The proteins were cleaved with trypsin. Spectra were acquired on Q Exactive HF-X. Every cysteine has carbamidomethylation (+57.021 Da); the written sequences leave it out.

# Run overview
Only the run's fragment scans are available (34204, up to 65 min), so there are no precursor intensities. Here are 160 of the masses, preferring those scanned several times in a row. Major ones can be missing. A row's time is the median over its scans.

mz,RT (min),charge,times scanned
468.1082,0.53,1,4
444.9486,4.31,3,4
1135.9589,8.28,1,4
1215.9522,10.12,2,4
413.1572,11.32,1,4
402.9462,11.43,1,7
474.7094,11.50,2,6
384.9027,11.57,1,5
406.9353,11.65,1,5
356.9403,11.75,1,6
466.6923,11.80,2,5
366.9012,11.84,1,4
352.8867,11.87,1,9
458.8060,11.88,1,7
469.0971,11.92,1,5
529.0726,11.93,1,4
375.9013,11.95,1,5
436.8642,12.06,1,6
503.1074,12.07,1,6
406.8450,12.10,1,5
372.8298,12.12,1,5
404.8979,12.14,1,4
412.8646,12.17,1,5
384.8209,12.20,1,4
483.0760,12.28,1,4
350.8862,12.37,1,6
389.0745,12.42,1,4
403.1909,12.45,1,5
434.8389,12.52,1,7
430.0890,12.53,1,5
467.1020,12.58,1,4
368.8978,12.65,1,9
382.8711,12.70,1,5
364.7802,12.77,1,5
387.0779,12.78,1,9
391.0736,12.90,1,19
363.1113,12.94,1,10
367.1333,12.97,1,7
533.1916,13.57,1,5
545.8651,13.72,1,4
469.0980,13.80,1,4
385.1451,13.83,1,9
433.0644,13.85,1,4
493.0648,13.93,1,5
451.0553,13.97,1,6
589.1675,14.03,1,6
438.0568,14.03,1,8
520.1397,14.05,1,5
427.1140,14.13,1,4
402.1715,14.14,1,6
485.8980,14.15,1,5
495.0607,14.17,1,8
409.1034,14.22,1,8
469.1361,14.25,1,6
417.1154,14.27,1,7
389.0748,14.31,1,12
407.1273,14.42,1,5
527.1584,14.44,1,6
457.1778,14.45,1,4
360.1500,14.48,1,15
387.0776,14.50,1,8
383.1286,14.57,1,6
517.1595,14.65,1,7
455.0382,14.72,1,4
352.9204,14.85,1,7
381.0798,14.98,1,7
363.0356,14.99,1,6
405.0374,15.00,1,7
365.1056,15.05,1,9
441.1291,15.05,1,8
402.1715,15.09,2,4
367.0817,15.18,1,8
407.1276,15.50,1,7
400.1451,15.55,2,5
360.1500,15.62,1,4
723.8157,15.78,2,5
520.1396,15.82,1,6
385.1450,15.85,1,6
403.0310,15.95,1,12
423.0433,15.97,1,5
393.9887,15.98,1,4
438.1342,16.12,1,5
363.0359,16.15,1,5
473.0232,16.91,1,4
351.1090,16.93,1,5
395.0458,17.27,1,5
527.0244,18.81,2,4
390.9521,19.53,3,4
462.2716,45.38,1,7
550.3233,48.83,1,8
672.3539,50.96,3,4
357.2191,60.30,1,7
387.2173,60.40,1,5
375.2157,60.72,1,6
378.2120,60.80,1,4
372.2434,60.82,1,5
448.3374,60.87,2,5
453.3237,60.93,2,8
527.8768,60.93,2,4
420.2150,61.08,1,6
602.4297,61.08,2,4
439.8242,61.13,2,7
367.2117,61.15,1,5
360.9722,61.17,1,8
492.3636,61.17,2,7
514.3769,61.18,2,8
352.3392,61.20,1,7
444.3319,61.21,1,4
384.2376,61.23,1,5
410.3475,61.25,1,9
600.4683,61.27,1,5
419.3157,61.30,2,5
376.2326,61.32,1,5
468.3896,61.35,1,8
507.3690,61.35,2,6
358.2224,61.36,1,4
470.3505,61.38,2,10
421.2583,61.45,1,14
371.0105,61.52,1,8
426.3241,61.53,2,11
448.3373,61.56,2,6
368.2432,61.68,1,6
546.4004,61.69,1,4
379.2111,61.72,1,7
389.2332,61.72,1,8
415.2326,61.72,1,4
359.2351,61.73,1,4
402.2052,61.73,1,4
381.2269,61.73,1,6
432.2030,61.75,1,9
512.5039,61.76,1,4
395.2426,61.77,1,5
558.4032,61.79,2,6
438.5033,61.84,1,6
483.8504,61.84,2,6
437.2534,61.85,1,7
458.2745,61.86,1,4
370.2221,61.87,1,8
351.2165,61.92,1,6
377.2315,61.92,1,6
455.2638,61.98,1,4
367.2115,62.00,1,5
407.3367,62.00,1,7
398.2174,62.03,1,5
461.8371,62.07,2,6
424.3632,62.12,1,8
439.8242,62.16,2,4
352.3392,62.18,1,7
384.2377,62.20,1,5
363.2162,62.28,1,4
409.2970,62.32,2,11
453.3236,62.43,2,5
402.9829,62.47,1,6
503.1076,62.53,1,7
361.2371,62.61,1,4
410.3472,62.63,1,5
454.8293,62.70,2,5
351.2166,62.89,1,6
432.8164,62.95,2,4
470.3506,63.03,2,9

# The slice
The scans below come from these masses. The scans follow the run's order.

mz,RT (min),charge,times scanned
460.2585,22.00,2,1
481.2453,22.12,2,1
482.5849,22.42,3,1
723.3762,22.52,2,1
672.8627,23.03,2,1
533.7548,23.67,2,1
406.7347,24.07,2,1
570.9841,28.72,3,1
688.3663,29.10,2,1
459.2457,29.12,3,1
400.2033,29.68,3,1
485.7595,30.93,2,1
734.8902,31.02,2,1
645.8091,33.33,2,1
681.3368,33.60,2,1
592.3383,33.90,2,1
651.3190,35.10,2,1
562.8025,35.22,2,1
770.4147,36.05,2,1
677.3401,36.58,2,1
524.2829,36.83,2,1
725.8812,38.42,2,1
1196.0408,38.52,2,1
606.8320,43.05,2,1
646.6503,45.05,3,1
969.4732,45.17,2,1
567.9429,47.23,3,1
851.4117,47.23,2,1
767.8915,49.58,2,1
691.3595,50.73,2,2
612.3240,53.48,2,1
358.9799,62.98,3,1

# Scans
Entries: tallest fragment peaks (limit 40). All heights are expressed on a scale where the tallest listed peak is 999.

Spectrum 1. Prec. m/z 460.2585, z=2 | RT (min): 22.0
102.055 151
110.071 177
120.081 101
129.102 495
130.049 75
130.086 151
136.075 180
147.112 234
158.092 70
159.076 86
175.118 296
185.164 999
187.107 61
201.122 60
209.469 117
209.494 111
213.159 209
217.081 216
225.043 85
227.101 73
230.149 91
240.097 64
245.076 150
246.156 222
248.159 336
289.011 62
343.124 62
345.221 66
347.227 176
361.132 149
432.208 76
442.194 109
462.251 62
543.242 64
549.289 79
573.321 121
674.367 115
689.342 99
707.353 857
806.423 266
Labelled peaks:
129.102	y1-H2O
130.086	y1-NH3
147.112	y1
159.076	int GT
185.164	a2
201.122	int VT
213.159	b2
230.149	y2-H2O
248.159	y2
347.227	y3
361.132	int GTSD
462.251	y4
549.289	y5
689.342	y7-H2O
707.353	y7
806.423	y8
Proposed peptide: IVGTSDVTK
Probability correct: 99%
Next best: none

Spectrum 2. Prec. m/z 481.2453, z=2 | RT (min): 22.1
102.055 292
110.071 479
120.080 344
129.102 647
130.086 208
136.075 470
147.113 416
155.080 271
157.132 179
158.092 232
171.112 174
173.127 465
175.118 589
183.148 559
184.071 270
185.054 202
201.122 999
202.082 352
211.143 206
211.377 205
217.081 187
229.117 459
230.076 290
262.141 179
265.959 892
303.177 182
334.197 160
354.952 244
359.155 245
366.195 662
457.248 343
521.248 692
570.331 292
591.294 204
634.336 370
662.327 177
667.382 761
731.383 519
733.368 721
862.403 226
Labelled peaks:
102.055	imm E
129.102	y1-H2O
130.086	y1-NH3
147.113	y1
201.122	a2
229.117	b2
262.141	y2
359.155	int AATD
591.294	y5
662.327	y6
733.368	y7
862.403	y8
Proposed peptide: VEAATDIDK
Probability correct: 99%
Next best: none

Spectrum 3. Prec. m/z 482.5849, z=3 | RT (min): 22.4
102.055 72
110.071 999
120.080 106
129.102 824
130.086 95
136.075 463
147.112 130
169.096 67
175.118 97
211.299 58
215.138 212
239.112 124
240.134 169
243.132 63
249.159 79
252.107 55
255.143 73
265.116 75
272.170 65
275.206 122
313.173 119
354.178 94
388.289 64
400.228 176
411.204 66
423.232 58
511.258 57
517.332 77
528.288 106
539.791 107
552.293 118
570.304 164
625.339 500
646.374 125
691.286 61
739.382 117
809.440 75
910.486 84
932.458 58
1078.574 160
Labelled peaks:
110.071	imm H
120.080	imm F
169.096	int AP
175.118	y1
215.138	int TL
239.112	b2
252.107	int HN
255.143	y2-NH3
272.170	y2
313.173	y6++
354.178	b6++
400.228	y4
411.204	b7++
423.232	b4
511.258	y5-NH3
528.288	y5
552.293	b5-H2O
570.304	b5
625.339	y6
739.382	y7
Proposed peptide: HTLAFHNPQGAPR
Probability correct: 99%
Next best: none

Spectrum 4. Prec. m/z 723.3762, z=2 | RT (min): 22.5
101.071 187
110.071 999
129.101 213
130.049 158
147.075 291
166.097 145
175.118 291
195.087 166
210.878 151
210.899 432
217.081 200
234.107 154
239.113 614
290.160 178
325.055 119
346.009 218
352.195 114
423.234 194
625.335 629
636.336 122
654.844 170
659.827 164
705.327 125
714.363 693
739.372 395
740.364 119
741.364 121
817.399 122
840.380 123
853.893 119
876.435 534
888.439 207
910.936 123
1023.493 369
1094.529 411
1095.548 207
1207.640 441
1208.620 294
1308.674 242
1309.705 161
Same neutral mass as scan 3, at another charge and at about the same time. Recurring here: that scan's b2, b4, y1, y6 and y7.
Labelled peaks:
101.071	imm Q
110.071	imm H
175.118	y1
239.113	b2
352.195	b3
423.234	b4
625.335	y6
654.844	y12++
714.363	parent-H2O++
739.372	y7
876.435	y8
1023.493	y9
1094.529	y10
1207.640	y11
1308.674	y12
Proposed peptide: HTLAFHNPQGAPR
Probability correct: 99%
Next best: none

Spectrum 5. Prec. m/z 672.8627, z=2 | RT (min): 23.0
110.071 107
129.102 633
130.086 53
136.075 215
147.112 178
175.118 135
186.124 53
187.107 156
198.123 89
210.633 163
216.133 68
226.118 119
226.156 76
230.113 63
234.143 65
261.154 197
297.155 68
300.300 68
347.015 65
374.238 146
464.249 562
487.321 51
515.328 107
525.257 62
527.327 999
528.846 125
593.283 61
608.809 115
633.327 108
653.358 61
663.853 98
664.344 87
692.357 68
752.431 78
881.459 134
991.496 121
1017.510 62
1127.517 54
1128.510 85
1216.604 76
Labelled peaks:
129.102	y1-H2O
130.086	y1-NH3
136.075	imm Y
147.112	y1
226.156	b2
297.155	int PQA
464.249	y4
593.283	y5
608.809	y11++
653.358	b6
663.853	parent-H2O++
664.344	parent-NH3++
692.357	y6
752.431	b7
881.459	b8
991.496	y9
1017.510	b10-H2O
1216.604	y11
Proposed peptide: KPQAEVVEPGYK
Probability correct: 99%
Next best: none

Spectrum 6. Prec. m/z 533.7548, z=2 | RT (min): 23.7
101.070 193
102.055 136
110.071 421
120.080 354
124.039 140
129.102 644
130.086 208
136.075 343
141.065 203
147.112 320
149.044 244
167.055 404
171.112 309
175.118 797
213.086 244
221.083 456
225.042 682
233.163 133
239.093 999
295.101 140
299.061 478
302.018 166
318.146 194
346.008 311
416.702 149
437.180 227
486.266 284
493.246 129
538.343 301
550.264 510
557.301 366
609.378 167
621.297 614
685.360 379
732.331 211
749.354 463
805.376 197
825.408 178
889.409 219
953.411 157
Labelled peaks:
101.070	imm Q
171.112	b2
175.118	y1
318.146	b3
437.180	y3
486.266	y4-CH4SO
550.264	y4
557.301	y5-CH4SO
621.297	y5
685.360	y6-CH4SO
732.331	y6-NH3
749.354	y6
889.409	y8-CH4SO
953.411	y8
Proposed peptide: LGM(+15.99)QALM(+15.99)DR
Probability correct: 99%
Next best: none

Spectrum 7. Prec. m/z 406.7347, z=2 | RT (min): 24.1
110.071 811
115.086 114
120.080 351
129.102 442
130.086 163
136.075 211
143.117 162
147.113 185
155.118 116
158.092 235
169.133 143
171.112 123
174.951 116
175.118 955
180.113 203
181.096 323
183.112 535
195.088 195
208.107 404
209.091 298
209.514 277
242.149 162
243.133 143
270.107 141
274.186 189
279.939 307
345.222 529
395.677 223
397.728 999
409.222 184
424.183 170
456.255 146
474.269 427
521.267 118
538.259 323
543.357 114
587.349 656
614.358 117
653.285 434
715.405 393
Labelled peaks:
143.117	int AV-CO
158.092	y1-NH3
171.112	int AV
175.118	y1
208.107	b2-H2O
209.091	b2-NH3
243.133	int LE
274.186	y2
345.222	y3
397.728	parent-H2O++
456.255	y4-H2O
474.269	y4
521.267	b5-H2O
587.349	y5
Proposed peptide: QPLEAVR
Probability correct: 95%
Next best: none

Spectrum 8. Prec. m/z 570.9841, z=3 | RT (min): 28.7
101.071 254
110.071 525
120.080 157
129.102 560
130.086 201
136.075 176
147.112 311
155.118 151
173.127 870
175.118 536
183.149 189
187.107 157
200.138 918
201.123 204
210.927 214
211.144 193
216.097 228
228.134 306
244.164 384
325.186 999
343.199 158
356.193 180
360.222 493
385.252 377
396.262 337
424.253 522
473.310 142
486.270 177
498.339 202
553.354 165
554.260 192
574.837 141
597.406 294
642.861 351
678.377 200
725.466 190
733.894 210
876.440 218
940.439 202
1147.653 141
Labelled peaks:
101.071	imm Q
110.071	imm H
175.118	y1
200.138	a2
228.134	b2
356.193	b3
385.252	y3
498.339	y4
597.406	y5
642.861	y11++
678.377	y12++
725.466	y6
733.894	y13-NH3++
1147.653	y10
Proposed peptide: NIQAHGVEHQVIPIR
Probability correct: 99%
Next best: none

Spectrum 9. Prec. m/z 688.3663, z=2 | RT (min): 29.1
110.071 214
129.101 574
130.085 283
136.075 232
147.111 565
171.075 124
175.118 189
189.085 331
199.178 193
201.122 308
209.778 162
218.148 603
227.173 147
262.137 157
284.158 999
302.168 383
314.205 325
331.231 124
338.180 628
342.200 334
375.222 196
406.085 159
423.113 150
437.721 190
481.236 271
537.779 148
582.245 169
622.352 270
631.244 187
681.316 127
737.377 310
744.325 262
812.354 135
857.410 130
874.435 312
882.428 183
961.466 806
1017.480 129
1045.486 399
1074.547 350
Labelled peaks:
110.071	imm H
129.101	y1-H2O
130.085	y1-NH3
136.075	imm Y
147.111	y1
171.075	b2-H2O
189.085	b2
199.178	int II-CO
201.122	y2-NH3
218.148	y2
227.173	int II
284.158	b3-H2O
302.168	b3
314.205	y3-NH3
331.231	y3
338.180	int ISH
437.721	y8++
481.236	y9++
537.779	y10++
622.352	y6
737.377	y7
857.410	y8-NH3
874.435	y8
882.428	b9
961.466	y9
1045.486	b10
1074.547	y10
Proposed peptide: STIISHDAGYIAK
Probability correct: 99%
Next best: none

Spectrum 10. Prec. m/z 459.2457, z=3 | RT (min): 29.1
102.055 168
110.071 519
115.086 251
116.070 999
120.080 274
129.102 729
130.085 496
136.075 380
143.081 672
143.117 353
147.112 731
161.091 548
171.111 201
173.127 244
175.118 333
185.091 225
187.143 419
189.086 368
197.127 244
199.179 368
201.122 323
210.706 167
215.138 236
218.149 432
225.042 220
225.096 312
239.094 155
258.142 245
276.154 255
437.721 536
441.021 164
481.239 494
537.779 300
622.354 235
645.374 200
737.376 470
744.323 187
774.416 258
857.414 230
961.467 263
The same neutral mass as scan 9, in a different charge state and at about the same time. Recurring here: scan 9's y1, y2, y6, y7, y8++, y9, y9++ and y10++.
Labelled peaks:
110.071	imm H
129.102	y1-H2O
130.085	y1-NH3
136.075	imm Y
147.112	y1
161.091	a2
187.143	int TI-CO
189.086	b2
197.127	int TI-H2O
201.122	y2-NH3
215.138	int TI
218.149	y2
225.096	int SH
437.721	y8++
481.239	y9++
537.779	y10++
622.354	y6
737.376	y7
857.414	y8-NH3
961.467	y9
Proposed peptide: STIISHDAGYIAK
Probability correct: 99%
Next best: none

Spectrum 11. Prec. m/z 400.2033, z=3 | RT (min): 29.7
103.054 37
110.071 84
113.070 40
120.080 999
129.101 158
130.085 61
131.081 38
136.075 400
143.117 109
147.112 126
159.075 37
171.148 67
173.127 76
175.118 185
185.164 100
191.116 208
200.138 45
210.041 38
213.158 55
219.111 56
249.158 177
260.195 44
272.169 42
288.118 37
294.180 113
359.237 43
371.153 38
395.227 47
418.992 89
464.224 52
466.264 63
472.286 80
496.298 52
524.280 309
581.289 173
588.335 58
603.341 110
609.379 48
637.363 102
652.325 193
Labelled peaks:
110.071	imm H
131.081	a2
159.075	b2
175.118	y1
359.237	y3
496.298	y4
609.379	y5
Proposed peptide: GTGNMELHLAR
Probability correct: 90%
Next best: none

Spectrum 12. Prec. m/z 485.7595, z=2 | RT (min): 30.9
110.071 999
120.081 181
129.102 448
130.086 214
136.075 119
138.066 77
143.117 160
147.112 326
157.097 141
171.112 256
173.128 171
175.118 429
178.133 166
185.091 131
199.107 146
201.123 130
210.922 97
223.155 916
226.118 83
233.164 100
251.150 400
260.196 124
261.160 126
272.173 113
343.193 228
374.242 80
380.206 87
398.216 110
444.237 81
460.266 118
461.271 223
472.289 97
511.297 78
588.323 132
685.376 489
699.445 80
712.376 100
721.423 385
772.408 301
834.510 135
Labelled peaks:
171.112	a2
175.118	y1
199.107	b2
343.193	y5++
460.266	y3
588.323	y4
685.376	y5
772.408	y6
Proposed peptide: TPSPQWVR
Probability correct: 99%
Next best: none

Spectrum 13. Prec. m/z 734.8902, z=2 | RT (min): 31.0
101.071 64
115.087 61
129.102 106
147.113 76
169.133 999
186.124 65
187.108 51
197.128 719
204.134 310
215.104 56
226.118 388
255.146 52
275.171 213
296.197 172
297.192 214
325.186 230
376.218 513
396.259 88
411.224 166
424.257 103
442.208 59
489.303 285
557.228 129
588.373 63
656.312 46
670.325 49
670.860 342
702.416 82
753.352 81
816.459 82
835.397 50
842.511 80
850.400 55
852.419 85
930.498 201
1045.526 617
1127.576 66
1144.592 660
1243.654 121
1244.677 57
Labelled peaks:
101.071	a2
129.102	y1-H2O
147.113	y1
169.133	int PV-CO
186.124	y2-H2O
187.108	y2-NH3
197.128	int PV
204.134	y2
215.104	int VD
226.118	b3
275.171	y3
296.197	int PVV
297.192	a4
325.186	b4
376.218	y4
396.259	a5
411.224	int PVVD
424.257	b5
489.303	y5
588.373	y6
670.860	y13++
702.416	y7
816.459	y8
930.498	y9
1045.526	y10
1127.576	y11-NH3
1144.592	y11
1243.654	y12
Proposed peptide: GAPVVDNNNVITAGK
Probability correct: 99%
Next best: none

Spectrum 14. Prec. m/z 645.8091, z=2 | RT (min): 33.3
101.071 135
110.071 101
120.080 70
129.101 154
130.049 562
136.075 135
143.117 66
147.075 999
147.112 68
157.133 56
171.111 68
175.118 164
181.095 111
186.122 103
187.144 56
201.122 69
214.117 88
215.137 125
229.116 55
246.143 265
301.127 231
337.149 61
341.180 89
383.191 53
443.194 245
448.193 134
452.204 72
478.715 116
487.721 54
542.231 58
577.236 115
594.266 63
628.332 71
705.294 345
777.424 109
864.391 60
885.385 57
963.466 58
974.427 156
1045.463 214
Labelled peaks:
101.071	imm Q
110.071	imm H
120.080	imm F
130.049	y1-NH3
136.075	imm Y
143.117	int AV-CO
147.075	y1
171.111	int AV
229.116	y2-NH3
246.143	y2
301.127	b2
341.180	int PTAA
443.194	b7-H2O++
448.193	b3
452.204	b7++
478.715	b8-H2O++
487.721	b8++
542.231	int HFEQ
577.236	b4
705.294	b5
885.385	b7-H2O
974.427	b8
1045.463	b9
Proposed peptide: YHFEQPTAAVQ
Probability correct: 99%
Next best: none

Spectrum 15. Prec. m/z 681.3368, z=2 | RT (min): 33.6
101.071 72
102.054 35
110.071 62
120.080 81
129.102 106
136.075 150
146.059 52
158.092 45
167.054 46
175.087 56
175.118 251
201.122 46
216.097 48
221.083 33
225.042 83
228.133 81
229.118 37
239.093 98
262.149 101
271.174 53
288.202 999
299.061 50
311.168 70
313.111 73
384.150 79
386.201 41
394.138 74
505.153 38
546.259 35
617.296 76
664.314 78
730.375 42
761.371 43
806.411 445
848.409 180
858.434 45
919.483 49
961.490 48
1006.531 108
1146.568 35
Labelled peaks:
101.071	a1
102.054	imm E
158.092	y1-NH3
175.118	y1
216.097	b2
262.149	y2
313.111	b3-NH3
384.150	b4-NH3
386.201	int SNAI
761.371	y7
848.409	y8
961.490	y9
1146.568	y11
Proposed peptide: QSNAISAELADSR
Probability correct: 99%
Next best: none

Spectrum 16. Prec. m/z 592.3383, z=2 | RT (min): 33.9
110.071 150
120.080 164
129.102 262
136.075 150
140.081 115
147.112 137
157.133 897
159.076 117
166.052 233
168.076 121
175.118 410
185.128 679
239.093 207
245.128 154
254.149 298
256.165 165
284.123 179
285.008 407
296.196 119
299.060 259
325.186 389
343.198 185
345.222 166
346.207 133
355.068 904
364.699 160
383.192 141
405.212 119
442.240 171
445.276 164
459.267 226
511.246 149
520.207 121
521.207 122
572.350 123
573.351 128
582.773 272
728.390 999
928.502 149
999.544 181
Labelled peaks:
129.102	y1-H2O
147.112	y1
157.133	a2
159.076	int AS
185.128	b2
256.165	b3
284.123	int PAD
325.186	b4-H2O
343.198	b4
346.207	y3
364.699	y7++
383.192	int PADV
445.276	y4
511.246	int PADVQ
728.390	y7
928.502	y9
999.544	y10
Proposed peptide: AIASLPADVQAK
Probability correct: 99%
Next best: none

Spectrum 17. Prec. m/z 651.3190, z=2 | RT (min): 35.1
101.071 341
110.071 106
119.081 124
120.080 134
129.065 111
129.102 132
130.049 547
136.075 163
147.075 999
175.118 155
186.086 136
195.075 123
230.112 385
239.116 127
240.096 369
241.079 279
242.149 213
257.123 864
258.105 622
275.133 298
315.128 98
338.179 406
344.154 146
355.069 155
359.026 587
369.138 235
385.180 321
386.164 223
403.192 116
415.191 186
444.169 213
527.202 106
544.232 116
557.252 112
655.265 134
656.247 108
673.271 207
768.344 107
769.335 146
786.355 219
Labelled peaks:
101.071	imm Q
129.065	y1-H2O
130.049	y1-NH3
147.075	y1
186.086	int NA
230.112	b2
242.149	int IQ
257.123	y2-H2O
258.105	y2-NH3
275.133	y2
315.128	int NAE
344.154	b3
385.180	y3-H2O
386.164	y3-NH3
403.192	y3
415.191	b4
444.169	int NAEE
527.202	b5-NH3
544.232	b5
655.265	b6-H2O
656.247	b6-NH3
673.271	b6
768.344	b7-H2O
769.335	b7-NH3
786.355	b7
Proposed peptide: TQNAEEIIQQQ
Probability correct: 99%
Next best: none

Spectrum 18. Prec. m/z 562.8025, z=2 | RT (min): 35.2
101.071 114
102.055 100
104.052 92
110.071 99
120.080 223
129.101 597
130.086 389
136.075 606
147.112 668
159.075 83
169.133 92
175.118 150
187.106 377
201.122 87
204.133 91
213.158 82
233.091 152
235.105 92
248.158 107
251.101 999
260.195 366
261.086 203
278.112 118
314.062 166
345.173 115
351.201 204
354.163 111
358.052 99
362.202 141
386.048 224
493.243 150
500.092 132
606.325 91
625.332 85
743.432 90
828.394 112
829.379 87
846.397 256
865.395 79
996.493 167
Labelled peaks:
120.080	imm F
129.101	y1-H2O
130.086	y1-NH3
136.075	imm Y
147.112	y1
260.195	y2
865.395	b7
996.493	y8
Proposed peptide: KPVDFYDLK
Probability correct: 90%
Next best: none

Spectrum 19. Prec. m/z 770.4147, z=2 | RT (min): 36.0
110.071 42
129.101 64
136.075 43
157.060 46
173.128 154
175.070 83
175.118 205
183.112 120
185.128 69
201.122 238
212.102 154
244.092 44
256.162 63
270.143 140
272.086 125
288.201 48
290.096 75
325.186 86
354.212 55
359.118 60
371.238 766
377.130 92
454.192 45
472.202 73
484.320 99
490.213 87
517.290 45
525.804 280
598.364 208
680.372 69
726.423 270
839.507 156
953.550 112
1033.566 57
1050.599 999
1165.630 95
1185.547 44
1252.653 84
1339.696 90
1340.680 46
Labelled peaks:
157.060	int SS-H2O
173.128	a2
175.070	int SS
175.118	y1
183.112	b2-H2O
201.122	b2
212.102	int PN
270.143	b3-H2O
272.086	int SSD-H2O
290.096	int SSD
325.186	int PNL
354.212	y3-NH3
371.238	y3
377.130	int SSSD
472.202	b5-H2O
484.320	y4
490.213	b5
517.290	y9-NH3++
525.804	y9++
598.364	y5
680.372	int PNLQNI
726.423	y6
839.507	y7
953.550	y8
1033.566	y9-NH3
1050.599	y9
1165.630	y10
1252.653	y11
1339.696	y12
Proposed peptide: LSSSDPNLQNIPVR
Probability correct: 90%
Next best: none

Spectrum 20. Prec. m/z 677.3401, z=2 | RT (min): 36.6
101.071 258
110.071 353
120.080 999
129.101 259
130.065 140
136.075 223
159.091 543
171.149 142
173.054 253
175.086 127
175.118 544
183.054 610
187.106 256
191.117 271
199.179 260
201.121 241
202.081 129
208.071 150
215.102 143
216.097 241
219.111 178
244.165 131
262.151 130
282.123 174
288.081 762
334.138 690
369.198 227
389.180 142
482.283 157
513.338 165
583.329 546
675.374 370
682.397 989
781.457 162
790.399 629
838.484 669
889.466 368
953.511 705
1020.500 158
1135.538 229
Labelled peaks:
110.071	imm H
173.054	b2
175.118	y1
288.081	b3
369.198	y3
482.283	y4
583.329	y5
682.397	y6
781.457	y7
838.484	y8
953.511	y9
Proposed peptide: GDDLDGVVTLGHR
Probability correct: 99%
Next best: none

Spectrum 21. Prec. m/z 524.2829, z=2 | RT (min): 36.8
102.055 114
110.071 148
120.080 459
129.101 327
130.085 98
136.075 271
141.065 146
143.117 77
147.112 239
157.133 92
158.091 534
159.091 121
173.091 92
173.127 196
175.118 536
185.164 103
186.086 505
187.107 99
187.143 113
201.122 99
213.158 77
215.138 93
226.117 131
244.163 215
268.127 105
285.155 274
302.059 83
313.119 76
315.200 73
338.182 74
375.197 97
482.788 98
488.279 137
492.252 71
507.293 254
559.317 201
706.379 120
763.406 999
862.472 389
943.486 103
Labelled peaks:
102.055	imm E
120.080	imm F
158.091	a2
175.118	y1
186.086	b2
268.127	b3-NH3
285.155	b3
375.197	y3
488.279	y4
559.317	y5
706.379	y6
763.406	y7
862.472	y8
Proposed peptide: NAVGFAIAER
Probability correct: 99%
Next best: none

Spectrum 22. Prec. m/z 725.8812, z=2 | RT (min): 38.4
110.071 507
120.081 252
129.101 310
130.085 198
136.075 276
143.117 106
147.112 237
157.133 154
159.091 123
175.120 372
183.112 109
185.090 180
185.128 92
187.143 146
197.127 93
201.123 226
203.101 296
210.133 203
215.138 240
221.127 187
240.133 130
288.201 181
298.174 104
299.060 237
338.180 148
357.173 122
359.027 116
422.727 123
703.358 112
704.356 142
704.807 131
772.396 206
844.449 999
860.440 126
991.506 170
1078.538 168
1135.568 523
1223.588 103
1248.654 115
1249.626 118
Labelled peaks:
120.081	imm F
175.120	y1
185.090	b2-H2O
187.143	int TI-CO
197.127	int TI-H2O
203.101	b2
215.138	int TI
288.201	y2
298.174	b3-H2O
422.727	y7++
704.356	b7
844.449	y7
991.506	y8
1078.538	y9
1135.568	y10
1248.654	y11
Proposed peptide: TTIGSFPQTTEIR
Probability correct: 99%
Next best: none

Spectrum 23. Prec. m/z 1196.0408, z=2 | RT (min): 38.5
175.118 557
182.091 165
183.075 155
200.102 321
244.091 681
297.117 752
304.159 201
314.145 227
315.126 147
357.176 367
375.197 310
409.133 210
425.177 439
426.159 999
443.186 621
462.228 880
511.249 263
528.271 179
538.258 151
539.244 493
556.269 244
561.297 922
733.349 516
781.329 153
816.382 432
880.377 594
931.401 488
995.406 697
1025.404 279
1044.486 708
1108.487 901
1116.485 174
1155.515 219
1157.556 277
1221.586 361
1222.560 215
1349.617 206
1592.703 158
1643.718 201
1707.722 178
Labelled peaks:
175.118	y1
182.091	b2-H2O
183.075	b2-NH3
200.102	b2
244.091	int NE
297.117	b3-NH3
304.159	y2
314.145	b3
315.126	int ANE
357.176	int NEI
375.197	y3
425.177	b4-H2O
426.159	b4-NH3
443.186	b4
462.228	y4
528.271	a5
538.258	b5-H2O
539.244	b5-NH3
556.269	b5
561.297	y5
733.349	y7
816.382	y8-CH4SO
880.377	y8
931.401	y9-CH4SO
995.406	y9
1025.404	b9-NH3
1044.486	y10-CH4SO
1108.487	y10
1349.617	y12
1592.703	y14
Proposed peptide: QANEIQDNEQILDM(+15.99)GDVSAER
Probability correct: 99%
Next best: none

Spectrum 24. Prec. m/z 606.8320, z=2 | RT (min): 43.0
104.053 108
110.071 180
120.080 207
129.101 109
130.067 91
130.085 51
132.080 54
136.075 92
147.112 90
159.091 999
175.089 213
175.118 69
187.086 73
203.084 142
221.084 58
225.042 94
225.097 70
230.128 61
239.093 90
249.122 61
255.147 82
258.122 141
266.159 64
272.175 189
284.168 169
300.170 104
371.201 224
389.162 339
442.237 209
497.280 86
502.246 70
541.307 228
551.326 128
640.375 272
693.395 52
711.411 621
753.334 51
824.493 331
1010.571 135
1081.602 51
Labelled peaks:
104.053	imm M
110.071	imm H
129.101	y1-H2O
130.085	y1-NH3
147.112	y1
159.091	imm W
175.089	a2
203.084	b2
225.097	int SH
230.128	int AW-CO
258.122	int AW
266.159	y2-H2O
272.175	int WL-CO
284.168	y2
300.170	int WL
371.201	y3
389.162	b3
442.237	y4
497.280	y9-NH3++
502.246	b4
541.307	y5
640.375	y6
693.395	y7-H2O
711.411	y7
824.493	y8
1010.571	y9
1081.602	y10
Proposed peptide: MAWLAVVASHK
Probability correct: 99%
Next best: none

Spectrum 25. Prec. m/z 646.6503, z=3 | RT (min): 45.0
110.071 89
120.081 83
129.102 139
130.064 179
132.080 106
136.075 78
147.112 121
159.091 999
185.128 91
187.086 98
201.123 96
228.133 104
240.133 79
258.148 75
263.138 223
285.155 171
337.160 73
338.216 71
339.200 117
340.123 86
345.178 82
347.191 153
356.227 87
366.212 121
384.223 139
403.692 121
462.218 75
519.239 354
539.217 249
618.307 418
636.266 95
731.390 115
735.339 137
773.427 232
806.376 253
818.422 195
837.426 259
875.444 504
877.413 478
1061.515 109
Labelled peaks:
110.071	imm H
129.102	y1-H2O
147.112	y1
159.091	imm W
201.123	int SI
337.160	b3
339.200	int PVAA
340.123	int HSD
347.191	y3
403.692	b8++
462.218	y4
519.239	y5
539.217	b5
618.307	y6
636.266	b6
731.390	y7
735.339	b7
806.376	b8
818.422	y8
875.444	y9
877.413	b9
1061.515	y10
Proposed peptide: AQHSDPVAAWGSIVGDAEK
Probability correct: 99%
Next best: none

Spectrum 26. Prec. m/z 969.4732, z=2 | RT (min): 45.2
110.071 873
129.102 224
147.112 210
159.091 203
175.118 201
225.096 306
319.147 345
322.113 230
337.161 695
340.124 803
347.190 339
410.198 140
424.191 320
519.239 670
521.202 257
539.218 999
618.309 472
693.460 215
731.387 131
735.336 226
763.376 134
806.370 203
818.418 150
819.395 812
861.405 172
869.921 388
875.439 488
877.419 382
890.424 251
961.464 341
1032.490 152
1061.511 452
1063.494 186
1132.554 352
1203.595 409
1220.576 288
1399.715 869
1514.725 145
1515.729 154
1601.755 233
The same neutral mass as scan 25, at another charge and at about the same time. Recurring here: scan 25's y1, y3, y5, y6, y7, y8, y9 and y10.
Labelled peaks:
110.071	imm H
129.102	y1-H2O
147.112	y1
159.091	imm W
225.096	int HS
319.147	b3-H2O
322.113	int HSD-H2O
337.161	b3
340.124	int HSD
347.190	y3
424.191	b4
519.239	y5
521.202	b5-H2O
539.218	b5
618.309	y6
731.387	y7
735.336	b7
806.370	b8
818.418	y8
861.405	y17-NH3++
869.921	y17++
875.439	y9
877.419	b9
1061.511	y10
1063.494	b10
1132.554	y11
1203.595	y12
1399.715	y14
1514.725	y15
1515.729	y15 isotope
1601.755	y16
Proposed peptide: AQHSDPVAAWGSIVGDAEK
Probability correct: 99%
Next best: none

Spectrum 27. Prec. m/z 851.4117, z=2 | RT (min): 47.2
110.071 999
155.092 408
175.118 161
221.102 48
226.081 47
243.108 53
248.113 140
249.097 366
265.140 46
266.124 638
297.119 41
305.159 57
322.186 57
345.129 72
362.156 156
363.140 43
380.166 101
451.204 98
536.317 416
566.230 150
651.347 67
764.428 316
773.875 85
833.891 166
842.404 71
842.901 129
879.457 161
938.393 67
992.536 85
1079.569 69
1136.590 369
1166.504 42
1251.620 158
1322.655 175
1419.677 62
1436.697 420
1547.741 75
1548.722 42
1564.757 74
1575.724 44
Labelled peaks:
110.071	imm H
175.118	y1
243.108	int QN
248.113	b2-H2O
249.097	b2-NH3
266.124	b2
305.159	y2-NH3
322.186	y2
362.156	b3-H2O
363.140	b3-NH3
380.166	b3
451.204	b4
536.317	y4
566.230	b5
651.347	y5
764.428	y6
773.875	y14-H2O++
842.404	parent-H2O++
842.901	parent-NH3++
879.457	y7
938.393	b9
992.536	y8
1079.569	y9
1136.590	y10
1166.504	b11
1251.620	y11
1322.655	y12
1419.677	y13-NH3
1436.697	y13
1547.741	y14-NH3
1564.757	y14
Proposed peptide: HQNADGSIDLDTLFR
Probability correct: 99%
Next best: none

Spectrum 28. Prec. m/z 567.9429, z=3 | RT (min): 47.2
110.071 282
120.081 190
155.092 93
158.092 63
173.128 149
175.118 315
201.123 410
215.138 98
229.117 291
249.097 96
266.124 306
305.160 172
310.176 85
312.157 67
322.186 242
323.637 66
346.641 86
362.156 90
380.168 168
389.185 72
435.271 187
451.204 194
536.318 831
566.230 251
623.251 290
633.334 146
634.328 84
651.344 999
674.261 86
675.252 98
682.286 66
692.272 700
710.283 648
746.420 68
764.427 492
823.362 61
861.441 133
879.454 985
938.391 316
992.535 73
The same neutral mass as scan 27, at another charge and at about the same time. Shared peaks include scan 27's b9, y1, y2, y4, y5, y6, y7 and y8.
Labelled peaks:
110.071	imm H
120.081	imm F
158.092	y1-NH3
173.128	int SI-CO
175.118	y1
201.123	int SI
215.138	int TL
229.117	int ID
249.097	b2-NH3
266.124	b2
305.160	y2-NH3
322.186	y2
346.641	b7-H2O++
362.156	b3-H2O
380.168	b3
435.271	y3
451.204	b4
536.318	y4
566.230	b5
623.251	b6
633.334	y5-H2O
651.344	y5
682.286	a7
692.272	b7-H2O
710.283	b7
746.420	y6-H2O
764.427	y6
823.362	b8
861.441	y7-H2O
879.454	y7
938.391	b9
992.535	y8
Proposed peptide: HQNADGSIDLDTLFR
Probability correct: 99%
Next best: none

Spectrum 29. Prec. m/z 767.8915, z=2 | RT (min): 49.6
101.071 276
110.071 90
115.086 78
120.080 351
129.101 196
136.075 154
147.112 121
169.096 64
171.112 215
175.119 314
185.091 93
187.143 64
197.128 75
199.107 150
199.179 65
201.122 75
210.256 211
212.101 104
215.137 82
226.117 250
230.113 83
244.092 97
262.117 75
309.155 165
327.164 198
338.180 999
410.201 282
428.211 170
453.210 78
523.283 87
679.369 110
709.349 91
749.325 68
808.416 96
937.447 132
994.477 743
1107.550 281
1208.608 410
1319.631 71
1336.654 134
Labelled peaks:
101.071	imm Q
136.075	imm Y
171.112	a2
175.119	y1
187.143	int TI-CO
197.128	int TI-H2O
199.107	b2
212.101	int QT-H2O
215.137	int TI
226.117	int PQ
230.113	int QT
309.155	b3-H2O
327.164	b3
338.180	y2
410.201	b4-H2O
428.211	b4
453.210	y3
523.283	b5-H2O
679.369	y5
709.349	b7-H2O
808.416	y6
937.447	y7
994.477	y8
1107.550	y9
1208.608	y10
1319.631	y11-NH3
1336.654	y11
Proposed peptide: TPQTIGEELLDYR
Probability correct: 99%
Next best: none

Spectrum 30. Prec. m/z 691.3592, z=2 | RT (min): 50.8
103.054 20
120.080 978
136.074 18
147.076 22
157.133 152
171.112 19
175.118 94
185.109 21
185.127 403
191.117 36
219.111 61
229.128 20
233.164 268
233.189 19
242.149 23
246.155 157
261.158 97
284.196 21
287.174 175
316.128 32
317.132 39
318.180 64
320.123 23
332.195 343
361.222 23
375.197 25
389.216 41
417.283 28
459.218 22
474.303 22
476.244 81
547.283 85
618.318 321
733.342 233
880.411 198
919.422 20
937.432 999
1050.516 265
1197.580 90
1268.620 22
Labelled peaks:
120.080	imm F
157.133	a2
171.112	int LG
175.118	y1
185.127	b2
191.117	int AF-CO
219.111	int AF
229.128	y2-NH3
233.164	int FL-CO
246.155	y2
261.158	int FL
318.180	int FLG
320.123	int GFD
332.195	b3
375.197	y3
389.216	int AFLG
459.218	y4-NH3
476.244	y4
547.283	y5
618.318	y6
733.342	y7
880.411	y8
919.422	y9-H2O
937.432	y9
1050.516	y10
1197.580	y11
1268.620	y12
Proposed peptide: LAFLGFDAATEAR
Probability correct: 99%
Next best: none

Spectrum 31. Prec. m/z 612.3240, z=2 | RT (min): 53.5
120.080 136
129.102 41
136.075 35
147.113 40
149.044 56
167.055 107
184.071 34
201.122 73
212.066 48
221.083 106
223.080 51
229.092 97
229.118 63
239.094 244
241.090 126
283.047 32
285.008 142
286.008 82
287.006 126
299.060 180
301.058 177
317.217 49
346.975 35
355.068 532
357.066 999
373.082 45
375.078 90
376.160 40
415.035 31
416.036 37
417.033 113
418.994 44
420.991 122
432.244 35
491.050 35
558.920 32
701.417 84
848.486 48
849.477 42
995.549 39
Labelled peaks:
120.080	imm F
129.102	y1-H2O
147.113	y1
212.066	b2-NH3
229.092	b2
317.217	y3
376.160	b3
432.244	y4
701.417	y7
848.486	y8
995.549	y9
Proposed peptide: NNFFGLVDGLK
Probability correct: 90%
Next best: none

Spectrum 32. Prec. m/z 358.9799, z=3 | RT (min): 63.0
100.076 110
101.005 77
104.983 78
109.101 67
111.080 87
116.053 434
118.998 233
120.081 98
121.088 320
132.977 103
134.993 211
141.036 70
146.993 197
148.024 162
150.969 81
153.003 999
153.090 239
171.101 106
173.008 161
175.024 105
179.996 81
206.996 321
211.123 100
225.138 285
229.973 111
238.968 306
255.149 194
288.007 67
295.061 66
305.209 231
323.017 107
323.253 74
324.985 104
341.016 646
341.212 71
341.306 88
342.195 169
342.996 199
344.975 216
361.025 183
Labelled peaks: no assignments
Proposed peptide: no confident match

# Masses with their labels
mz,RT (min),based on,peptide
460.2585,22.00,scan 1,IVGTSDVTK
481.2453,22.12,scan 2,VEAATDIDK
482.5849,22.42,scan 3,HTLAFHNPQGAPR
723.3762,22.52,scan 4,HTLAFHNPQGAPR
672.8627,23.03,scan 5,KPQAEVVEPGYK
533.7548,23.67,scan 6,LGM(+15.99)QALM(+15.99)DR
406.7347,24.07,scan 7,QPLEAVR
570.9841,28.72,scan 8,NIQAHGVEHQVIPIR
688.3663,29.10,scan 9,STIISHDAGYIAK
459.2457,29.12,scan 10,STIISHDAGYIAK
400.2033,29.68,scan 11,GTGNMELHLAR
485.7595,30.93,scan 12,TPSPQWVR
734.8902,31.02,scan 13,GAPVVDNNNVITAGK
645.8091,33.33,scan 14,YHFEQPTAAVQ
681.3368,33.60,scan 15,QSNAISAELADSR
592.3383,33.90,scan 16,AIASLPADVQAK
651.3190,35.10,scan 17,TQNAEEIIQQQ
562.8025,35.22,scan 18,KPVDFYDLK
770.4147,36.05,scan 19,LSSSDPNLQNIPVR
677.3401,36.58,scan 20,GDDLDGVVTLGHR
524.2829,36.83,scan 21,NAVGFAIAER
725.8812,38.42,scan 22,TTIGSFPQTTEIR
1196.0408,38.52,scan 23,QANEIQDNEQILDM(+15.99)GDVSAER
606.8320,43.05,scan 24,MAWLAVVASHK
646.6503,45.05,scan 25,AQHSDPVAAWGSIVGDAEK
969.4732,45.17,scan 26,AQHSDPVAAWGSIVGDAEK
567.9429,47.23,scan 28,HQNADGSIDLDTLFR
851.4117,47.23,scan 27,HQNADGSIDLDTLFR
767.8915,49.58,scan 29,TPQTIGEELLDYR
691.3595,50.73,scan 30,LAFLGFDAATEAR
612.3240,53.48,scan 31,NNFFGLVDGLK
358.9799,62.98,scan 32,unlabelled